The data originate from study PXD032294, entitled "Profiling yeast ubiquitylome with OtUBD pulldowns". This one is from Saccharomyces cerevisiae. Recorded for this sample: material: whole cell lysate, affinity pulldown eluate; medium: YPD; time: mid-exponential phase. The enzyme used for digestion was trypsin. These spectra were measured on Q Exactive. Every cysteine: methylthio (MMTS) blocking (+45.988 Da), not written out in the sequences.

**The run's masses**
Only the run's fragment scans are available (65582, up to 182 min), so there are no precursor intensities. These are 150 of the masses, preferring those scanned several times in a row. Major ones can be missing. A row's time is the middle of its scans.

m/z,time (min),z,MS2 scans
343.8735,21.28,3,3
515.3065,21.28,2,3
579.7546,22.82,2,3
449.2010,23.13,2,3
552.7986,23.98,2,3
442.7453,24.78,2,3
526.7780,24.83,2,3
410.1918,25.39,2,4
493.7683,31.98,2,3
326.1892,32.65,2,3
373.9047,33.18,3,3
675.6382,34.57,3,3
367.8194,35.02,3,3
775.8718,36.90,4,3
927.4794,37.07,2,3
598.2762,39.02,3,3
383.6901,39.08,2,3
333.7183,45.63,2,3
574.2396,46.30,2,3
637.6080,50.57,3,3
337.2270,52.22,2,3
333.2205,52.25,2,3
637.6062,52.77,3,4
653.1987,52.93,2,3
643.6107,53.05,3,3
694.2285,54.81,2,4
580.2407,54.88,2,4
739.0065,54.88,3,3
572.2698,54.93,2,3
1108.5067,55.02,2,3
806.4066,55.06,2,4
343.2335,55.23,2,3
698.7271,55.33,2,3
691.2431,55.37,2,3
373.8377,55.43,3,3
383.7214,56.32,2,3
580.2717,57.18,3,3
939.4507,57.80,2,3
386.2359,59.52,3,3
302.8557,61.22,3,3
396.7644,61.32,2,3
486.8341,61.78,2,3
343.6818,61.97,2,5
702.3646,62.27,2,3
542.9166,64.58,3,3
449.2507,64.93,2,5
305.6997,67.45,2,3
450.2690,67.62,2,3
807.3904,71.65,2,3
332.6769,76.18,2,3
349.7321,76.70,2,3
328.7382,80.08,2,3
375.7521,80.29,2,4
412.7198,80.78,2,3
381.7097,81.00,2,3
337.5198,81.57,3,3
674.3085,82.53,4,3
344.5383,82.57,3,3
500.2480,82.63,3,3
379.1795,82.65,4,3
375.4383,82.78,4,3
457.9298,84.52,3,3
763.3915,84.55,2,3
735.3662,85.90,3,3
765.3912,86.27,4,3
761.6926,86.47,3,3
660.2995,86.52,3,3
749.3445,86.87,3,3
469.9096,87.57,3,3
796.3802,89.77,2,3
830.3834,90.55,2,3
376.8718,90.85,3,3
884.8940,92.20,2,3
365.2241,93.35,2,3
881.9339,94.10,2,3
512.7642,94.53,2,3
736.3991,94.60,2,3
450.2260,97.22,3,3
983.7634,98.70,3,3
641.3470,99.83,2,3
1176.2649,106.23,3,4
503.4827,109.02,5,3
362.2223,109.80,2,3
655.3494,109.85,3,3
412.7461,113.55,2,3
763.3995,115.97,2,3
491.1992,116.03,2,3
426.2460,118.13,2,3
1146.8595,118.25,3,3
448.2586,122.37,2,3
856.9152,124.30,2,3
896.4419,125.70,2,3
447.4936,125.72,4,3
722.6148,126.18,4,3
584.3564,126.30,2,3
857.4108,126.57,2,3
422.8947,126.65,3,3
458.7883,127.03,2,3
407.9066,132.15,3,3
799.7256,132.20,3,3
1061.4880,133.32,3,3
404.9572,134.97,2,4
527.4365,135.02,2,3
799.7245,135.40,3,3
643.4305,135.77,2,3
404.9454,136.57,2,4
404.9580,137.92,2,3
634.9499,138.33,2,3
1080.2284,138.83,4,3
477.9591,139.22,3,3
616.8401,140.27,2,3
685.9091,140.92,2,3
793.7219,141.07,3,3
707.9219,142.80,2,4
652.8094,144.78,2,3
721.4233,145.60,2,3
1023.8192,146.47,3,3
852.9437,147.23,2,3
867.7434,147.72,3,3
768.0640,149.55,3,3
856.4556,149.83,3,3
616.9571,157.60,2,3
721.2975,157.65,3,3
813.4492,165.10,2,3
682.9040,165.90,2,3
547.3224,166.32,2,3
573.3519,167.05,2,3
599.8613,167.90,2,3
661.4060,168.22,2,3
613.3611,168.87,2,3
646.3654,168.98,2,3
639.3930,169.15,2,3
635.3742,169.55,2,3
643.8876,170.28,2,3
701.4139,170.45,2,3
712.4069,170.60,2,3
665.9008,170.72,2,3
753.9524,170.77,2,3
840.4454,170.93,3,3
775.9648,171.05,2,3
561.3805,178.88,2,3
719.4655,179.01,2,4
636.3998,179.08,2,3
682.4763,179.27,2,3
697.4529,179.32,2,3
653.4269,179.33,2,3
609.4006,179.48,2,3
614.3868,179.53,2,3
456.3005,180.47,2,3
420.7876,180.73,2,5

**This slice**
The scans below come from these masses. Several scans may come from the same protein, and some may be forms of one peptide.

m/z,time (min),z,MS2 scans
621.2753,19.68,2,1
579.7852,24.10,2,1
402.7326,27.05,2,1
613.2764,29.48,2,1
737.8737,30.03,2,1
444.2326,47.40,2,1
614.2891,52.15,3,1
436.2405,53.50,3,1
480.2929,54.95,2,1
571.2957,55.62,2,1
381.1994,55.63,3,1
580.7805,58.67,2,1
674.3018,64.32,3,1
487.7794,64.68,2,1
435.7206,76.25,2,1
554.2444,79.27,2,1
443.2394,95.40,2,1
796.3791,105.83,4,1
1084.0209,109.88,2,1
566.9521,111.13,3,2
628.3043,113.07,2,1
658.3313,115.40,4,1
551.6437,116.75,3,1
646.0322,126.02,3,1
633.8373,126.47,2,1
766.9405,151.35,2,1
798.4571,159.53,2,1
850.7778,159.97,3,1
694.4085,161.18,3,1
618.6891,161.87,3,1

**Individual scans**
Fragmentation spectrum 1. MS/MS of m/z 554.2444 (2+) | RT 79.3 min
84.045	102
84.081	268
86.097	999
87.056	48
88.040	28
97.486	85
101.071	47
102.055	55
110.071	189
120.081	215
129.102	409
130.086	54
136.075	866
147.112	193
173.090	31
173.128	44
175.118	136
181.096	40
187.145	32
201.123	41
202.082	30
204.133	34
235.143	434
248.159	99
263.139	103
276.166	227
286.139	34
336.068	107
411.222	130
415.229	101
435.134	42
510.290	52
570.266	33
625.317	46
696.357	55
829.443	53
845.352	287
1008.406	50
Marked peaks:
ion	m/z
imm Y	136.075
a2	235.143
y1-H2O	129.102
y7	845.352
imm K-NH3	84.081
y1	147.112
y3	411.222
internal CAD	336.068
b2	263.139
y2	248.159
y6	696.357
y1-NH3	130.086
y4	510.290
y8	1008.406
y5	625.317
internal CADV	435.134
internal ADV	286.139
imm D	88.040
Candidate peptides:
1. VYCADVYTK | very strong, 99%

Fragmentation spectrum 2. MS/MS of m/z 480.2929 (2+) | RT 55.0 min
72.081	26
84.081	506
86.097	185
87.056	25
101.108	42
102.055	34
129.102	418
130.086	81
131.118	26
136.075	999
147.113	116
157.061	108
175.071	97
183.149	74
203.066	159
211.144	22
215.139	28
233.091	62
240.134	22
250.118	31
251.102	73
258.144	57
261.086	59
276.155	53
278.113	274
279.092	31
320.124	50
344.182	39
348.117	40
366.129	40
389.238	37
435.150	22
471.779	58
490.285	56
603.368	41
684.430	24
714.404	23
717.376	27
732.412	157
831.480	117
Marked peaks:
ion	m/z
imm K-NH3	84.081
y1-H2O	129.102
imm L/I	86.097
y6	732.412
y7	831.480
y1	147.113
y1-NH3	130.086
precursor-NH3++	471.779
y2-H2O	258.144
y4	490.285
y2	276.155
a1	101.108
y5	603.368
internal EIT	344.182
y3	389.238
imm E	102.055
imm V	72.081
b6	684.430
y6-H2O	714.404
b2-NH3	211.144
Candidate peptides:
1. KVEITLEK | very strong, 99%

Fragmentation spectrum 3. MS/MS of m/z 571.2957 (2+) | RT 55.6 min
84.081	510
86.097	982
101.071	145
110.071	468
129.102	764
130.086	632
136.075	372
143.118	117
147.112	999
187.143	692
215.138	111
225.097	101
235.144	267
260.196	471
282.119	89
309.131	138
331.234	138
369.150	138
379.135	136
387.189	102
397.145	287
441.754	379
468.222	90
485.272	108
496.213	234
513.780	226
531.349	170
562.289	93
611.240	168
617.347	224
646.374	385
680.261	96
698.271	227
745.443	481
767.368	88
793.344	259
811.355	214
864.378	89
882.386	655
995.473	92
Marked peaks:
ion	m/z
y1	147.112
imm L/I	86.097
y1-H2O	129.102
b9	882.386
y1-NH3	130.086
imm K-NH3	84.081
y7	745.443
y2	260.196
imm H	110.071
y6	646.374
y8++	441.754
b4	397.145
b8-H2O	793.344
b5	496.213
b7	698.271
y10++	513.780
b8	811.355
y5	531.349
b6	611.240
a4	369.150
y3	331.234
b4-H2O	379.135
y9++	485.272
internal DSLA	387.189
internal SH	225.097
b7-H2O	680.261
precursor-H2O++	562.289
b10	995.473
a5	468.222
internal GSH	282.119
b9-H2O	864.378
Candidate peptides:
1. DGSHVDSLALK | very strong, 99%

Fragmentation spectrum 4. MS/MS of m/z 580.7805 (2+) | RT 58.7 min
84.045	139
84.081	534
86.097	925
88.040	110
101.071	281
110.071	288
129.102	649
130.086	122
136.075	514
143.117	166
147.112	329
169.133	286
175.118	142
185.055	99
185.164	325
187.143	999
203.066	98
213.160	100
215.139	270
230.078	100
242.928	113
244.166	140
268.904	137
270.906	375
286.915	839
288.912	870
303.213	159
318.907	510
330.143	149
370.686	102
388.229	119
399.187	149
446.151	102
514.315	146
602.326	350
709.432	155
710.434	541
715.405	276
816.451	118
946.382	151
Marked peaks:
ion	m/z
imm L/I	86.097
y5	602.326
y6	715.405
y1	175.118
y3	388.229
y7	816.451
a1	88.040
b4	446.151
b2	230.078
Candidate peptides:
1. DNDTIVDNVR | very strong, 99%

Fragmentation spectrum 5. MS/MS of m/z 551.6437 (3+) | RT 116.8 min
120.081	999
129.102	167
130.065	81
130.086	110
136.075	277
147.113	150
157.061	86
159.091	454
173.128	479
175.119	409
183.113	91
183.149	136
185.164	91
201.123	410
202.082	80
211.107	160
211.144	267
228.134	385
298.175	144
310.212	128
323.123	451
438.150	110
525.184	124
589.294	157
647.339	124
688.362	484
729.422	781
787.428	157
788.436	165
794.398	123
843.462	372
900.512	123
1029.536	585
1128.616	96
Marked peaks:
ion	m/z
y6	729.422
y8	1029.536
imm W	159.091
y1	175.119
b2	228.134
y7	843.462
b2-NH3	211.107
internal SPL	298.175
internal PLV	310.212
y9	1128.616
Candidate peptides:
1. LNSPLVWNPSELKR | strong, 90%

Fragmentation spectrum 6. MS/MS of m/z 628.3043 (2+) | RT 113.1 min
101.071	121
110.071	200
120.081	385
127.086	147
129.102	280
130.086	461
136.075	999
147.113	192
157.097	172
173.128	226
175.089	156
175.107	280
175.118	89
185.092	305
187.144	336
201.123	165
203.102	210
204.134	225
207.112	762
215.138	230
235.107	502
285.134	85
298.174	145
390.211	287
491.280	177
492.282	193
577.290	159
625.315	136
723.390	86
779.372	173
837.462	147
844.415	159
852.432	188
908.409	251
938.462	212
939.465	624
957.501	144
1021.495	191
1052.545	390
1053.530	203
Marked peaks:
ion	m/z
imm Y	136.075
a2	207.112
b2	235.107
y1-NH3	130.086
y3	390.211
y1-H2O	129.102
y7	908.409
y2	204.134
y1	147.113
y8	1021.495
y6	779.372
y7-CH4SO	844.415
y8-CH4SO	957.501
Candidate peptides:
1. AYLEM[Oxidation]LEWGK | very strong, 99%

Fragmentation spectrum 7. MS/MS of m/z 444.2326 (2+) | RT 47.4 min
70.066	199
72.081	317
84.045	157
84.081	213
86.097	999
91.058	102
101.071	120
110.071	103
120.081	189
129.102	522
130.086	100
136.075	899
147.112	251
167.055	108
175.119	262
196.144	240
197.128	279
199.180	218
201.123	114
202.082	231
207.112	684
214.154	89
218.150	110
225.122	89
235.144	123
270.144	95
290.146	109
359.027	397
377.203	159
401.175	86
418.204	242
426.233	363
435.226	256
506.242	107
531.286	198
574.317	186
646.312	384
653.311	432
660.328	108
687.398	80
Marked peaks:
ion	m/z
imm L/I	86.097
y5	646.312
y1	175.119
precursor-H2O++	435.226
y3	418.204
y4	531.286
imm Q-NH3	84.045
a1	101.071
y2	290.146
a2	214.154
b2-NH3	225.122
y3-NH3	401.175
Candidate peptides:
1. QLDLQDR | very strong, 99%

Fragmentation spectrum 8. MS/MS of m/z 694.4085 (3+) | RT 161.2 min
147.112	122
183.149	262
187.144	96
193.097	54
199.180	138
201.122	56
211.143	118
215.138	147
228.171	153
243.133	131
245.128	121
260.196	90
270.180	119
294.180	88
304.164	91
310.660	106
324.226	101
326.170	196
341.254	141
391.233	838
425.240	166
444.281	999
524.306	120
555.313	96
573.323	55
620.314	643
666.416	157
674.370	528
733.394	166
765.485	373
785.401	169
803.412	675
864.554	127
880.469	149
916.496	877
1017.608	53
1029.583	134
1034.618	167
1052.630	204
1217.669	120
Marked peaks:
ion	m/z
y4	444.281
y8	916.496
y7	803.412
y6	674.370
b7	765.485
b10	1052.630
internal PLD	326.170
y7-H2O	785.401
b10-H2O	1034.618
internal PLDV	425.240
b6	666.416
b2	228.171
internal TI	215.138
b3	341.254
y9	1029.583
internal LE	243.133
b8	864.554
y1	147.112
internal PLDVV	524.306
y11	1217.669
b2-NH3	211.143
b3-NH3	324.226
internal TI-CO	187.144
y5-H2O	555.313
y2	260.196
internal SL	201.122
y5	573.323
Candidate peptides:
1. VKLPLDVVSTILETEPSLK | very strong, 99%

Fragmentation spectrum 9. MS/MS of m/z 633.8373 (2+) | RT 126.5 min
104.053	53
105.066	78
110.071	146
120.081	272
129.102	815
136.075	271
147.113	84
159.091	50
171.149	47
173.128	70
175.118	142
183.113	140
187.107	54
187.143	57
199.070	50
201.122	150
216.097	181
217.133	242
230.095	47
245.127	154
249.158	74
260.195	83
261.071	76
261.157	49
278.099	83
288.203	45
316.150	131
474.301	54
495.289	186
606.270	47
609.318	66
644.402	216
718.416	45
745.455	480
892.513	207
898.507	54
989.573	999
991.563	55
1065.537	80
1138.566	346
Marked peaks:
ion	m/z
y9	989.573
y7	745.455
y10	1138.566
imm F	120.081
internal PF-CO	217.133
y6	644.402
y8	892.513
y9++	495.289
internal PF	245.127
internal SI	201.122
y1	175.118
internal SI-H2O	183.113
b2	278.099
b2-NH3	261.071
internal SI-CO	173.128
internal VS	187.107
y4	474.301
y2	288.203
Candidate peptides:
1. KCPFTGLVSIR | very strong, 99%

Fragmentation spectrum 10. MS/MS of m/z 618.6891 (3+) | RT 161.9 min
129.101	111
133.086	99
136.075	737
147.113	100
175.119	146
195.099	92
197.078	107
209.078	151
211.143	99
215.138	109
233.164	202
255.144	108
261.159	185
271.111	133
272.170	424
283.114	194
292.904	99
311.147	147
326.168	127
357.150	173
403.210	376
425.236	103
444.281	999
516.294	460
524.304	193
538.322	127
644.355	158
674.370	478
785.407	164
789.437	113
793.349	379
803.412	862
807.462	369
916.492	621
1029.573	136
Relative to scan 8, this peptide measures about 227.16 Da lighter. The peaks in common include that scan's y1, y4, y6, y7, y8 and y9. Moved by the same mass: scan 8's b7 to 538.322 (b5 here).
Marked peaks:
ion	m/z
y4	444.281
y7	803.412
y8	916.492
y6	674.370
b8-H2O	807.462
internal PLDVV	524.304
y7-H2O	785.407
y9	1029.573
internal PLD	326.168
b5	538.322
y1-H2O	129.101
internal TI	215.138
internal PLDV	425.236
y1	147.113
b2	211.143
Candidate peptides:
1. LPLDVVSTILETEPSLK | very strong, 99%

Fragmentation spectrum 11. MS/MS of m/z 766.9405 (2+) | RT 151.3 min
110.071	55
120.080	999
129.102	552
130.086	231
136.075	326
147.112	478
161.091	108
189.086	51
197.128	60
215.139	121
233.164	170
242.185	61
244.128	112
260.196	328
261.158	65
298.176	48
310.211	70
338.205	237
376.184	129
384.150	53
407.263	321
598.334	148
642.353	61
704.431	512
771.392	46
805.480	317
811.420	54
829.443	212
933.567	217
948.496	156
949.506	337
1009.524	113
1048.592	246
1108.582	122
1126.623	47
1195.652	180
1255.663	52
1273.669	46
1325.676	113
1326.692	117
Marked peaks:
ion	m/z
imm F	120.080
y1-H2O	129.102
y6	704.431
y1	147.112
y2	260.196
y3	407.263
y7	805.480
y9	1048.592
b3	338.205
y1-NH3	130.086
y8	933.567
b7	829.443
y10	1195.652
internal IF-CO	233.164
y10++	598.334
internal IFD	376.184
b10-H2O	1108.582
b9-H2O	1009.524
internal DK	244.128
a3	310.211
internal IF	261.158
y2-H2O	242.185
a2	197.128
b7-H2O	811.420
b11-H2O	1255.663
internal PTV	298.176
b10	1126.623
b11	1273.669
Candidate peptides:
1. [Gln->pyro-Glu]-QIIFDKTPTVFLK | very strong, 99%

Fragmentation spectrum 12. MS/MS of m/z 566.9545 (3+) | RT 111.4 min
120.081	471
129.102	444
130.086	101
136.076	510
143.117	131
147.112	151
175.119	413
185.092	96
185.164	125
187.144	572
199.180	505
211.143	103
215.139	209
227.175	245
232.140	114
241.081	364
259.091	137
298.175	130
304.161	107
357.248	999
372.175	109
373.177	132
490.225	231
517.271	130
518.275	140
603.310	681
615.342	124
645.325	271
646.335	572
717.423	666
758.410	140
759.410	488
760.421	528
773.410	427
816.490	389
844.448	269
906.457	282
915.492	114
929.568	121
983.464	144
Marked peaks:
ion	m/z
y5	603.310
y7	773.410
y1	175.119
y8	844.448
y4	490.225
b10	983.464
y2	232.140
y9	915.492
internal LEE	372.175
Candidate peptides:
1. HLGLM[Oxidation]DTAAGILEEGR | very strong, 99%

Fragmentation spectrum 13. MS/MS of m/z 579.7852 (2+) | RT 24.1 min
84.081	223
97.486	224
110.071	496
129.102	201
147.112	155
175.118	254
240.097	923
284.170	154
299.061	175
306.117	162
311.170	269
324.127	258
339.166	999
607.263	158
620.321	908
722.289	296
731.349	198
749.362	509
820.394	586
Marked peaks:
ion	m/z
b3	339.166
b2	240.097
y6	620.321
y8	820.394
y7	749.362
imm H	110.071
a3	311.170
imm K-NH3	84.081
y1-H2O	129.102
y7-H2O	731.349
y1	147.112
y2	284.170
Candidate peptides:
1. [Gln->pyro-Glu]-QQVAEGAAHHK | very strong, 99%

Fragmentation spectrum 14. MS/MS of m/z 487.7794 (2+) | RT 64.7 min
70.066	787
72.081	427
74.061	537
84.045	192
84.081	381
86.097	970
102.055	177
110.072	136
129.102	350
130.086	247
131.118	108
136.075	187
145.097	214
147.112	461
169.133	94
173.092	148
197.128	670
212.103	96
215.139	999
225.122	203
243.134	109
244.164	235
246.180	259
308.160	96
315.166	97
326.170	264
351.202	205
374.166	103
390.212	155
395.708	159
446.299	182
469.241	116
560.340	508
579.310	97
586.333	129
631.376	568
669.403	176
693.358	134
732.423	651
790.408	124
Marked peaks:
ion	m/z
a2	215.139
imm L/I	86.097
y7	732.423
y6	631.376
imm T	74.061
y5	560.340
y1	147.112
imm V	72.081
imm K-NH3	84.081
y1-H2O	129.102
b3-H2O	326.170
y2	246.180
y1-NH3	130.086
internal TA-CO	145.097
b2-H2O	225.122
imm E-H2O	84.045
y4	446.299
a1	102.055
internal TA	173.092
b2	243.134
internal TANS	374.166
internal NSI	315.166
Candidate peptides:
1. ELTANSIVK | very strong, 99%
Apparently also in the isolation window: KNFPVSPNYTAPK, 3+, precursor 488.26. Ions: y2 244.164, b3 390.212, y5 579.310, b5 586.333, y6 693.358, y7 790.408

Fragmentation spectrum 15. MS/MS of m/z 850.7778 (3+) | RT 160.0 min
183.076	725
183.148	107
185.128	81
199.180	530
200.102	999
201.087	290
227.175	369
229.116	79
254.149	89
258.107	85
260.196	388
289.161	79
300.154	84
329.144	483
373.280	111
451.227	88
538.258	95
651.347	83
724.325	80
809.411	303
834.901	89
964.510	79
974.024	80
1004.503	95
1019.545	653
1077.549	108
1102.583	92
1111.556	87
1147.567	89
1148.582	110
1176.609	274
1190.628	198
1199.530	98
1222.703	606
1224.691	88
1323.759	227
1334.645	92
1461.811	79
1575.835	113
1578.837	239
Marked peaks:
ion	m/z
b2	200.102
b2-NH3	183.076
y10	1222.703
internal IL-CO	199.180
b3	329.144
y2	260.196
internal IL	227.175
y11	1323.759
y13	1575.835
y3	373.280
y19-H2O++	1102.583
internal QE	258.107
internal IDA	300.154
internal AL	185.128
y17-H2O++	964.510
internal ID	229.116
Candidate peptides:
1. AQEYIDAALDHTPTLVEFYILK | strong, 90%

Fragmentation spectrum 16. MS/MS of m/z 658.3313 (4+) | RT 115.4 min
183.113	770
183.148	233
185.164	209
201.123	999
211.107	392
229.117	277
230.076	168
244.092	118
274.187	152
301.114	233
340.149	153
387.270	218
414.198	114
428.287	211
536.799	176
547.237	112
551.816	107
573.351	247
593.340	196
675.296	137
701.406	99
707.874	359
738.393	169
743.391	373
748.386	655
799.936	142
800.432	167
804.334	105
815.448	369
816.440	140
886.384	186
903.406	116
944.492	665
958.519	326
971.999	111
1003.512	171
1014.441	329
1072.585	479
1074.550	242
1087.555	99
Marked peaks:
ion	m/z
a2	201.123
y7	944.492
y8	1072.585
b2-H2O	211.107
y12++	743.391
y6	815.448
y11++	707.874
b9-H2O	1014.441
b2	229.117
y4	573.351
internal AND	301.114
y3	387.270
y9++	593.340
b8-H2O	886.384
y8++	536.799
internal ND	230.076
y13++ 13C	800.432
b3-H2O	340.149
y2	274.187
y13++	799.936
internal EN	244.092
internal IAND	414.198
y16++	971.999
y5	701.406
Candidate peptides:
1. EVESDKSEQIANDIKENQWLVR | very strong, 99%

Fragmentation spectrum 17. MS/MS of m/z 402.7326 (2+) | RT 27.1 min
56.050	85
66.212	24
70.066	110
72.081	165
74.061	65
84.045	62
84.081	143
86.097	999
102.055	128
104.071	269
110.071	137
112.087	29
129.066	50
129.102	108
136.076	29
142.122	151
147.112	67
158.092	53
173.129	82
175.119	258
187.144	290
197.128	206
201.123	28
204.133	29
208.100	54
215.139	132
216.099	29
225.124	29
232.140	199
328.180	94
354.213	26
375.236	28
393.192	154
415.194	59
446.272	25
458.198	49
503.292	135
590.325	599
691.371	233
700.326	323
Marked peaks:
ion	m/z
imm L/I	86.097
y6	590.325
a2	187.144
y1	175.119
y7	691.371
b2-H2O	197.128
imm V	72.081
y5	503.292
b2	215.139
internal VT-CO	173.129
imm T	74.061
y1-NH3	158.092
internal GA	129.066
internal SGA	216.099
imm R-NH3	112.087
internal VT	201.123
y3	375.236
y4	446.272
Candidate peptides:
1. ITSGAVTR | very strong, 99%

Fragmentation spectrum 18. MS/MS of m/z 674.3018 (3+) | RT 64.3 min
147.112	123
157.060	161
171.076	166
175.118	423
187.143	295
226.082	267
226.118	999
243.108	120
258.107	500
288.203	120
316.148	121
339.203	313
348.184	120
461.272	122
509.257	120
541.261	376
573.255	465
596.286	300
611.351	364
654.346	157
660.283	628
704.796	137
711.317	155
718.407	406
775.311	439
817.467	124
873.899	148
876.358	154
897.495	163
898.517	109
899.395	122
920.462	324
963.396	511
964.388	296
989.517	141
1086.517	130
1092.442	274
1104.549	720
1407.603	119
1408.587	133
Marked peaks:
ion	m/z
y6	660.283
y9	963.396
b3-H2O	258.107
y5	573.255
y7	775.311
y1	175.118
internal PQISD	541.261
internal PQI	339.203
y6-CH4SO	596.286
y10	1092.442
b2-H2O	157.060
internal PQISDI	654.346
y7-CH4SO	711.317
y8	876.358
y9-CH4SO	899.395
internal ISD	316.148
y5-CH4SO	509.257
y13	1407.603
Candidate peptides:
1. SSTPQISDIESTDSGGM[Oxidation]HR | strong, 90%

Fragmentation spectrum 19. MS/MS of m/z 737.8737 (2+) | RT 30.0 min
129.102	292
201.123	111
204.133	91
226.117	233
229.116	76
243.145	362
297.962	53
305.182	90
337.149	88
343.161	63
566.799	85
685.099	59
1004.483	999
Marked peaks:
ion	m/z
y10	1004.483
internal NK	243.145
y1-H2O	129.102
a2	201.123
y2	204.133
y3	305.182
y11++	566.799
b2	229.116
b3	343.161
Candidate peptides:
1. VENKPEASESVTGK | strong, 90%

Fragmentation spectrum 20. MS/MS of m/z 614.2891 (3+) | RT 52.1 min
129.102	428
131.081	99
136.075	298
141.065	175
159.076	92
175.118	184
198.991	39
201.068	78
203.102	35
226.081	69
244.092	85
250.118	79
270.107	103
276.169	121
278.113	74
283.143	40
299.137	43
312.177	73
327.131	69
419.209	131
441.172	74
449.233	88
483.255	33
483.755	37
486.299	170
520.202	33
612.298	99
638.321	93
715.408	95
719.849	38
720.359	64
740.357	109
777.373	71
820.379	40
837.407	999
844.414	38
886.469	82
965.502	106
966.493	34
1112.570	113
Marked peaks: nothing assigned
Candidate peptides: not identified

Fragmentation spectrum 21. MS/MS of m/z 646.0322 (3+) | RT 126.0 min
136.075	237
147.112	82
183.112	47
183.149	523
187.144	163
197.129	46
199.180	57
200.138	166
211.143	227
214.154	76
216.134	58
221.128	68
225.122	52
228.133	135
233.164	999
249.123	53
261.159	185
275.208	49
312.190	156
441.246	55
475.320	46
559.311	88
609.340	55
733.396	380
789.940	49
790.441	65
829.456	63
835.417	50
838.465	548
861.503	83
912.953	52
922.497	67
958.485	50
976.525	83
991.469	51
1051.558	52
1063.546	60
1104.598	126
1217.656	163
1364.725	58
Marked peaks:
ion	m/z
a2	233.164
y14++	838.465
internal IP-CO	183.149
y6	733.396
internal IP	211.143
b2	261.159
y10	1217.656
internal PLT	312.190
y9	1104.598
y14+++	559.311
y7	861.503
y8	976.525
y1	147.112
internal TF-CO	221.128
y13++ 13C	790.441
y14-H2O++	829.456
internal SK	216.134
y11	1364.725
y10++	609.340
internal TF	249.123
y13++	789.940
y2	275.208
y4	475.320
Candidate peptides:
1. FIPLTFLQDKEELSKK | very strong, 99%

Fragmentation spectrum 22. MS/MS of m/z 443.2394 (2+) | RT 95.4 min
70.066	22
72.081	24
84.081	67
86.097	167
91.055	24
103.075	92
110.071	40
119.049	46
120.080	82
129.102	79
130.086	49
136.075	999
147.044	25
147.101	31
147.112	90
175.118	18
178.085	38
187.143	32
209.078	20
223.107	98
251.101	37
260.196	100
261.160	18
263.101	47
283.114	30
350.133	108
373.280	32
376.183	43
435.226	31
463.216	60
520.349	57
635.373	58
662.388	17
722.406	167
Marked peaks:
ion	m/z
imm Y	136.075
y6	722.406
imm L/I	86.097
internal SDF	350.133
y2	260.196
a2	223.107
y1	147.112
imm F	120.080
y1-H2O	129.102
imm K-NH3	84.081
internal SDFL	463.216
y5	635.373
y4	520.349
y1-NH3	130.086
internal DF	263.101
internal DFL	376.183
b2	251.101
y3	373.280
internal FL	261.160
Candidate peptides:
1. YSDFLLK | very strong, 99%

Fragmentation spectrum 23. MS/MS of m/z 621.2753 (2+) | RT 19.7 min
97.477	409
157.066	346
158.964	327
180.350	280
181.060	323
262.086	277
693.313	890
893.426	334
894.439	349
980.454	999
Marked peaks:
ion	m/z
y9	980.454
y6	693.313
y8	893.426
b2	262.086
Candidate peptides:
1. NM[Oxidation]STVNSTESR | strong, 90%

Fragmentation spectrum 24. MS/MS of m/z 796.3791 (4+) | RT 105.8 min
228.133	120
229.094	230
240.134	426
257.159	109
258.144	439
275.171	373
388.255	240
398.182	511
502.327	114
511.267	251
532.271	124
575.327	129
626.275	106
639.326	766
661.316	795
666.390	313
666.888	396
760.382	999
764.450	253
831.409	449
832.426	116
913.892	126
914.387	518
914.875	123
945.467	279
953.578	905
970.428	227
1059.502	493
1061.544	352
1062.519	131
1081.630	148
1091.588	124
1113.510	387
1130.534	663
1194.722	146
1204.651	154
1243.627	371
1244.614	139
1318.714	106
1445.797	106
Marked peaks:
ion	m/z
y6	760.382
y5	661.316
y10	1130.534
y9	1059.502
y7	831.409
b2	258.144
b2-H2O	240.134
y10-NH3	1113.510
y11	1243.627
y8	945.467
internal NN	229.094
b17++	970.428
b16++	913.892
y4	532.271
b4-NH3++	228.133
b11-H2O++	626.275
Candidate peptides:
1. EKTLTDEHEADVNNDDIIANNAVEEIDR | strong, 90%

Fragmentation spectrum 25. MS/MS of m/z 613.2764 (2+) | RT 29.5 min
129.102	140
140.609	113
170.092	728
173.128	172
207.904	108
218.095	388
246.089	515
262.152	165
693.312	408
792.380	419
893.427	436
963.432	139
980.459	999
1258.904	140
Relative to scan 23, this peptide measures about 16.00 Da lighter. Shared peaks include that scan's y6, y8 and y9. Moved by the same mass: scan 23's b2 to 246.089.
Marked peaks:
ion	m/z
y9	980.459
b2	246.089
y8	893.427
y7	792.380
y6	693.312
a2	218.095
y2	262.152
y9-NH3	963.432
Candidate peptides:
1. NMSTVNSTESR | very strong, 99%

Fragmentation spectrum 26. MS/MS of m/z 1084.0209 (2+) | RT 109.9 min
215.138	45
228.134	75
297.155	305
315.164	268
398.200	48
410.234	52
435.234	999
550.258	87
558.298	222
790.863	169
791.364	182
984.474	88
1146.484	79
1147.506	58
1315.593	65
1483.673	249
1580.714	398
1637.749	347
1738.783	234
Marked peaks:
ion	m/z
y3	435.234
y14	1580.714
y15	1637.749
b3-H2O	297.155
b3	315.164
y13	1483.673
y16	1738.783
y14++ 13C	791.364
y14++	790.863
y8	984.474
y4	550.258
b2	228.134
y11	1315.593
b4-H2O	410.234
internal IT	215.138
Candidate peptides:
1. LNSITGPPATDDSYAIDPYR as its M+1 isotope | very strong, 99%

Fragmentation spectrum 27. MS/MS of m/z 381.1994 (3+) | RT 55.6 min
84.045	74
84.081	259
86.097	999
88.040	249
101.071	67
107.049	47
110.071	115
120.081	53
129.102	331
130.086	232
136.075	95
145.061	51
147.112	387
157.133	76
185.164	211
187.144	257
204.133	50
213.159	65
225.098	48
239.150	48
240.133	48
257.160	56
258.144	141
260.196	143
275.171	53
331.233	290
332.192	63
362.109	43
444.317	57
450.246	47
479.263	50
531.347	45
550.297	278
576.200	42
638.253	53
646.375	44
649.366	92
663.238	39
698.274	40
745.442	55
Same neutral mass as scan 3, at another charge and at about the same time. Recurring here: scan 3's b7, y1, y2, y3, y5, y6 and y7.
Marked peaks:
ion	m/z
imm L/I	86.097
y1	147.112
y1-H2O	129.102
y3	331.233
imm K-NH3	84.081
a1	88.040
y1-NH3	130.086
y2	260.196
imm H	110.071
y4	444.317
y7	745.442
a2	145.061
internal SH	225.098
y5	531.347
y6	646.375
b7	698.274
Candidate peptides:
1. DGSHVDSLALK | very strong, 99%

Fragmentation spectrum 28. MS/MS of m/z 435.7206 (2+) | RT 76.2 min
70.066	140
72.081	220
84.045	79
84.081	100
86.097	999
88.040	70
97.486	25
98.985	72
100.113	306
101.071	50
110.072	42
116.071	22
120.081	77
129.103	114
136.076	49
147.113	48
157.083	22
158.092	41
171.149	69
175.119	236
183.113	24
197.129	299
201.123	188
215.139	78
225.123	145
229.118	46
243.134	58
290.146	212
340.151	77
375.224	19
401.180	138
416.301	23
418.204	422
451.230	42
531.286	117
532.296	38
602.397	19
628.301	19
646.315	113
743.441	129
Against scan 7, the neutral mass is about 17.02 Da lighter. Shared peaks include that scan's y1, y2, y3, y4 and y5.
Marked peaks:
ion	m/z
imm L/I	86.097
y3	418.204
a2	197.129
y1	175.119
y2	290.146
internal LD-CO	201.123
b2	225.123
y3-NH3	401.180
y4	531.286
y5	646.315
a1	84.045
b3	340.151
imm D	88.040
imm Q	101.071
internal LD	229.118
y1-NH3	158.092
y5-H2O	628.301
Candidate peptides:
1. [Gln->pyro-Glu]-QLDLQDR | very strong, 99%

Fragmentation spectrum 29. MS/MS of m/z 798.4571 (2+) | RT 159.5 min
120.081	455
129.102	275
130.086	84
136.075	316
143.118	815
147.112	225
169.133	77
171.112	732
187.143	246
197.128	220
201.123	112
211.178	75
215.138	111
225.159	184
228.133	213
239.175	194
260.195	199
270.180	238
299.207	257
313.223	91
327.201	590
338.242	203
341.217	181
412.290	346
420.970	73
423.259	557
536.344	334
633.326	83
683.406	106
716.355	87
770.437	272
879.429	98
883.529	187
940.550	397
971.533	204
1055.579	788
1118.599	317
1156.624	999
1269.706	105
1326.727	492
Marked peaks:
ion	m/z
y10	1156.624
a2	143.118
y9	1055.579
b2	171.112
b4	327.201
y3	423.259
y12	1326.727
imm F	120.081
y8	940.550
y4	536.344
imm Y	136.075
y1-H2O	129.102
y6	770.437
a4	299.207
internal LT-CO	187.143
b3	270.180
y1	147.112
internal LT-H2O	197.128
y2	260.195
y7	883.529
internal LS	201.123
internal LT	215.138
y5	683.406
y11	1269.706
y1-NH3	130.086
Candidate peptides:
1. GIVGLTN[Deamidated]GLSFIYLK | very strong, 99%

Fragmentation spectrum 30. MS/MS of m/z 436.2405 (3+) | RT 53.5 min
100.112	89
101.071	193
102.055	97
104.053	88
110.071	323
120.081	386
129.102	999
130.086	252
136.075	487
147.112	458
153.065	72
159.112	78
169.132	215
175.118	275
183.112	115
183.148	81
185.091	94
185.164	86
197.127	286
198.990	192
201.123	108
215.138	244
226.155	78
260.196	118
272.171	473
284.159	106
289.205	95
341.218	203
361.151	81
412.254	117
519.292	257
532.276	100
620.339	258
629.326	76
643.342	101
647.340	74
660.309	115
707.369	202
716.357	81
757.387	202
Marked peaks:
ion	m/z
y1-H2O	129.102
y1	147.112
y5	620.339
y4	519.292
y1-NH3	130.086
y6	707.369
imm Q	101.071
y2	260.196
b4	412.254
internal SPV	284.159
imm M	104.053
internal TMQ	361.151
Candidate peptides:
1. KSPVSTSTMQIK | very strong, 99%

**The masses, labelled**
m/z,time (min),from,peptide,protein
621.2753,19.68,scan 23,NM[Oxidation]STVNSTESR,ERP2
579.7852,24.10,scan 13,[Gln->pyro-Glu]-QQVAEGAAHHK,ITR2
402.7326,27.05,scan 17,ITSGAVTR,DEF1
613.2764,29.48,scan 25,NMSTVNSTESR,ERP2
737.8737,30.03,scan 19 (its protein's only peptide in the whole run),VENKPEASESVTGK,SAD1 (rests on one peptide)
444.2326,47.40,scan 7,QLDLQDR,NAT1
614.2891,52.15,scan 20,no label,-
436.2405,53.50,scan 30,KSPVSTSTMQIK,ITR2
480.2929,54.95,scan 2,KVEITLEK,ERP2 (or a close relative)
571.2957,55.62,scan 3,DGSHVDSLALK,NAT1
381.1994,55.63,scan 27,DGSHVDSLALK,NAT1
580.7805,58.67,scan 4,DNDTIVDNVR,RKM1
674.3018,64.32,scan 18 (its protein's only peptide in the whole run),SSTPQISDIESTDSGGM[Oxidation]HR,TY1B-DR3 (or a close relative) (rests on one peptide)
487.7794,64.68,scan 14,ELTANSIVK,ALG12
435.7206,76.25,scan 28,[Gln->pyro-Glu]-QLDLQDR,NAT1
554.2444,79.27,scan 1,VYCADVYTK,RKM1
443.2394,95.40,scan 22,YSDFLLK,ERP2
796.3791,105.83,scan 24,EKTLTDEHEADVNNDDIIANNAVEEIDR,ERP2
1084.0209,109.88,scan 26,LNSITGPPATDDSYAIDPYR as its M+1 isotope,RKM1
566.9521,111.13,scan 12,HLGLM[Oxidation]DTAAGILEEGR,NAT1
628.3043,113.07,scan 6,AYLEM[Oxidation]LEWGK,NAT1
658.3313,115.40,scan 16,EVESDKSEQIANDIKENQWLVR,NAT1
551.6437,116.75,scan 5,LNSPLVWNPSELKR,RKM1
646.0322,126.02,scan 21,FIPLTFLQDKEELSKK,NAT1
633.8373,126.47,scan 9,KCPFTGLVSIR,RPS11A
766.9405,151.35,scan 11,[Gln->pyro-Glu]-QIIFDKTPTVFLK,ALG12
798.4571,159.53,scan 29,GIVGLTN[Deamidated]GLSFIYLK,ALG12
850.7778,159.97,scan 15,AQEYIDAALDHTPTLVEFYILK,NAT1
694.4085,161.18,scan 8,VKLPLDVVSTILETEPSLK,RKM1
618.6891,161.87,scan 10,LPLDVVSTILETEPSLK,RKM1

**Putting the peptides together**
- Scans 1, 4, 5, 8, 10 and 26: 6 peptides of Ribosomal lysine N-methyltransferase 1 (RKM1, Q08961). These scans cover residues 89-98, 114-127, 301-319 and 405-433 of its 583 residues.
- Scans 2, 22, 23, 24 and 25: 4 peptides of Protein ERP2 (ERP2, P39704). These scans cover residues 89-95, 116-151 and 170-180 of its 215 residues. 1 of the peptides could also come from a close relative.
- Scans 3, 6, 7, 12, 15, 16, 21, 27 and 28: 7 peptides of N-terminal acetyltransferase A complex subunit NAT1 (NAT1, P12945). These scans cover residues 50-60, 313-328, 403-424, 430-452, 527-548 and 587-596 of its 854 residues.
- Scans 11, 14 and 29: 3 peptides of Dol-P-Man:Man(7)GlcNAc(2)-PP-Dol alpha-1,6-mannosyltransferase (ALG12, P53730). These scans cover residues 98-112 and 513-534 of its 551 residues.
- Scans 13 and 30: 2 peptides of Myo-inositol transporter 2 (ITR2, P30606). These scans cover residues 61-72 and 587-597 of its 609 residues.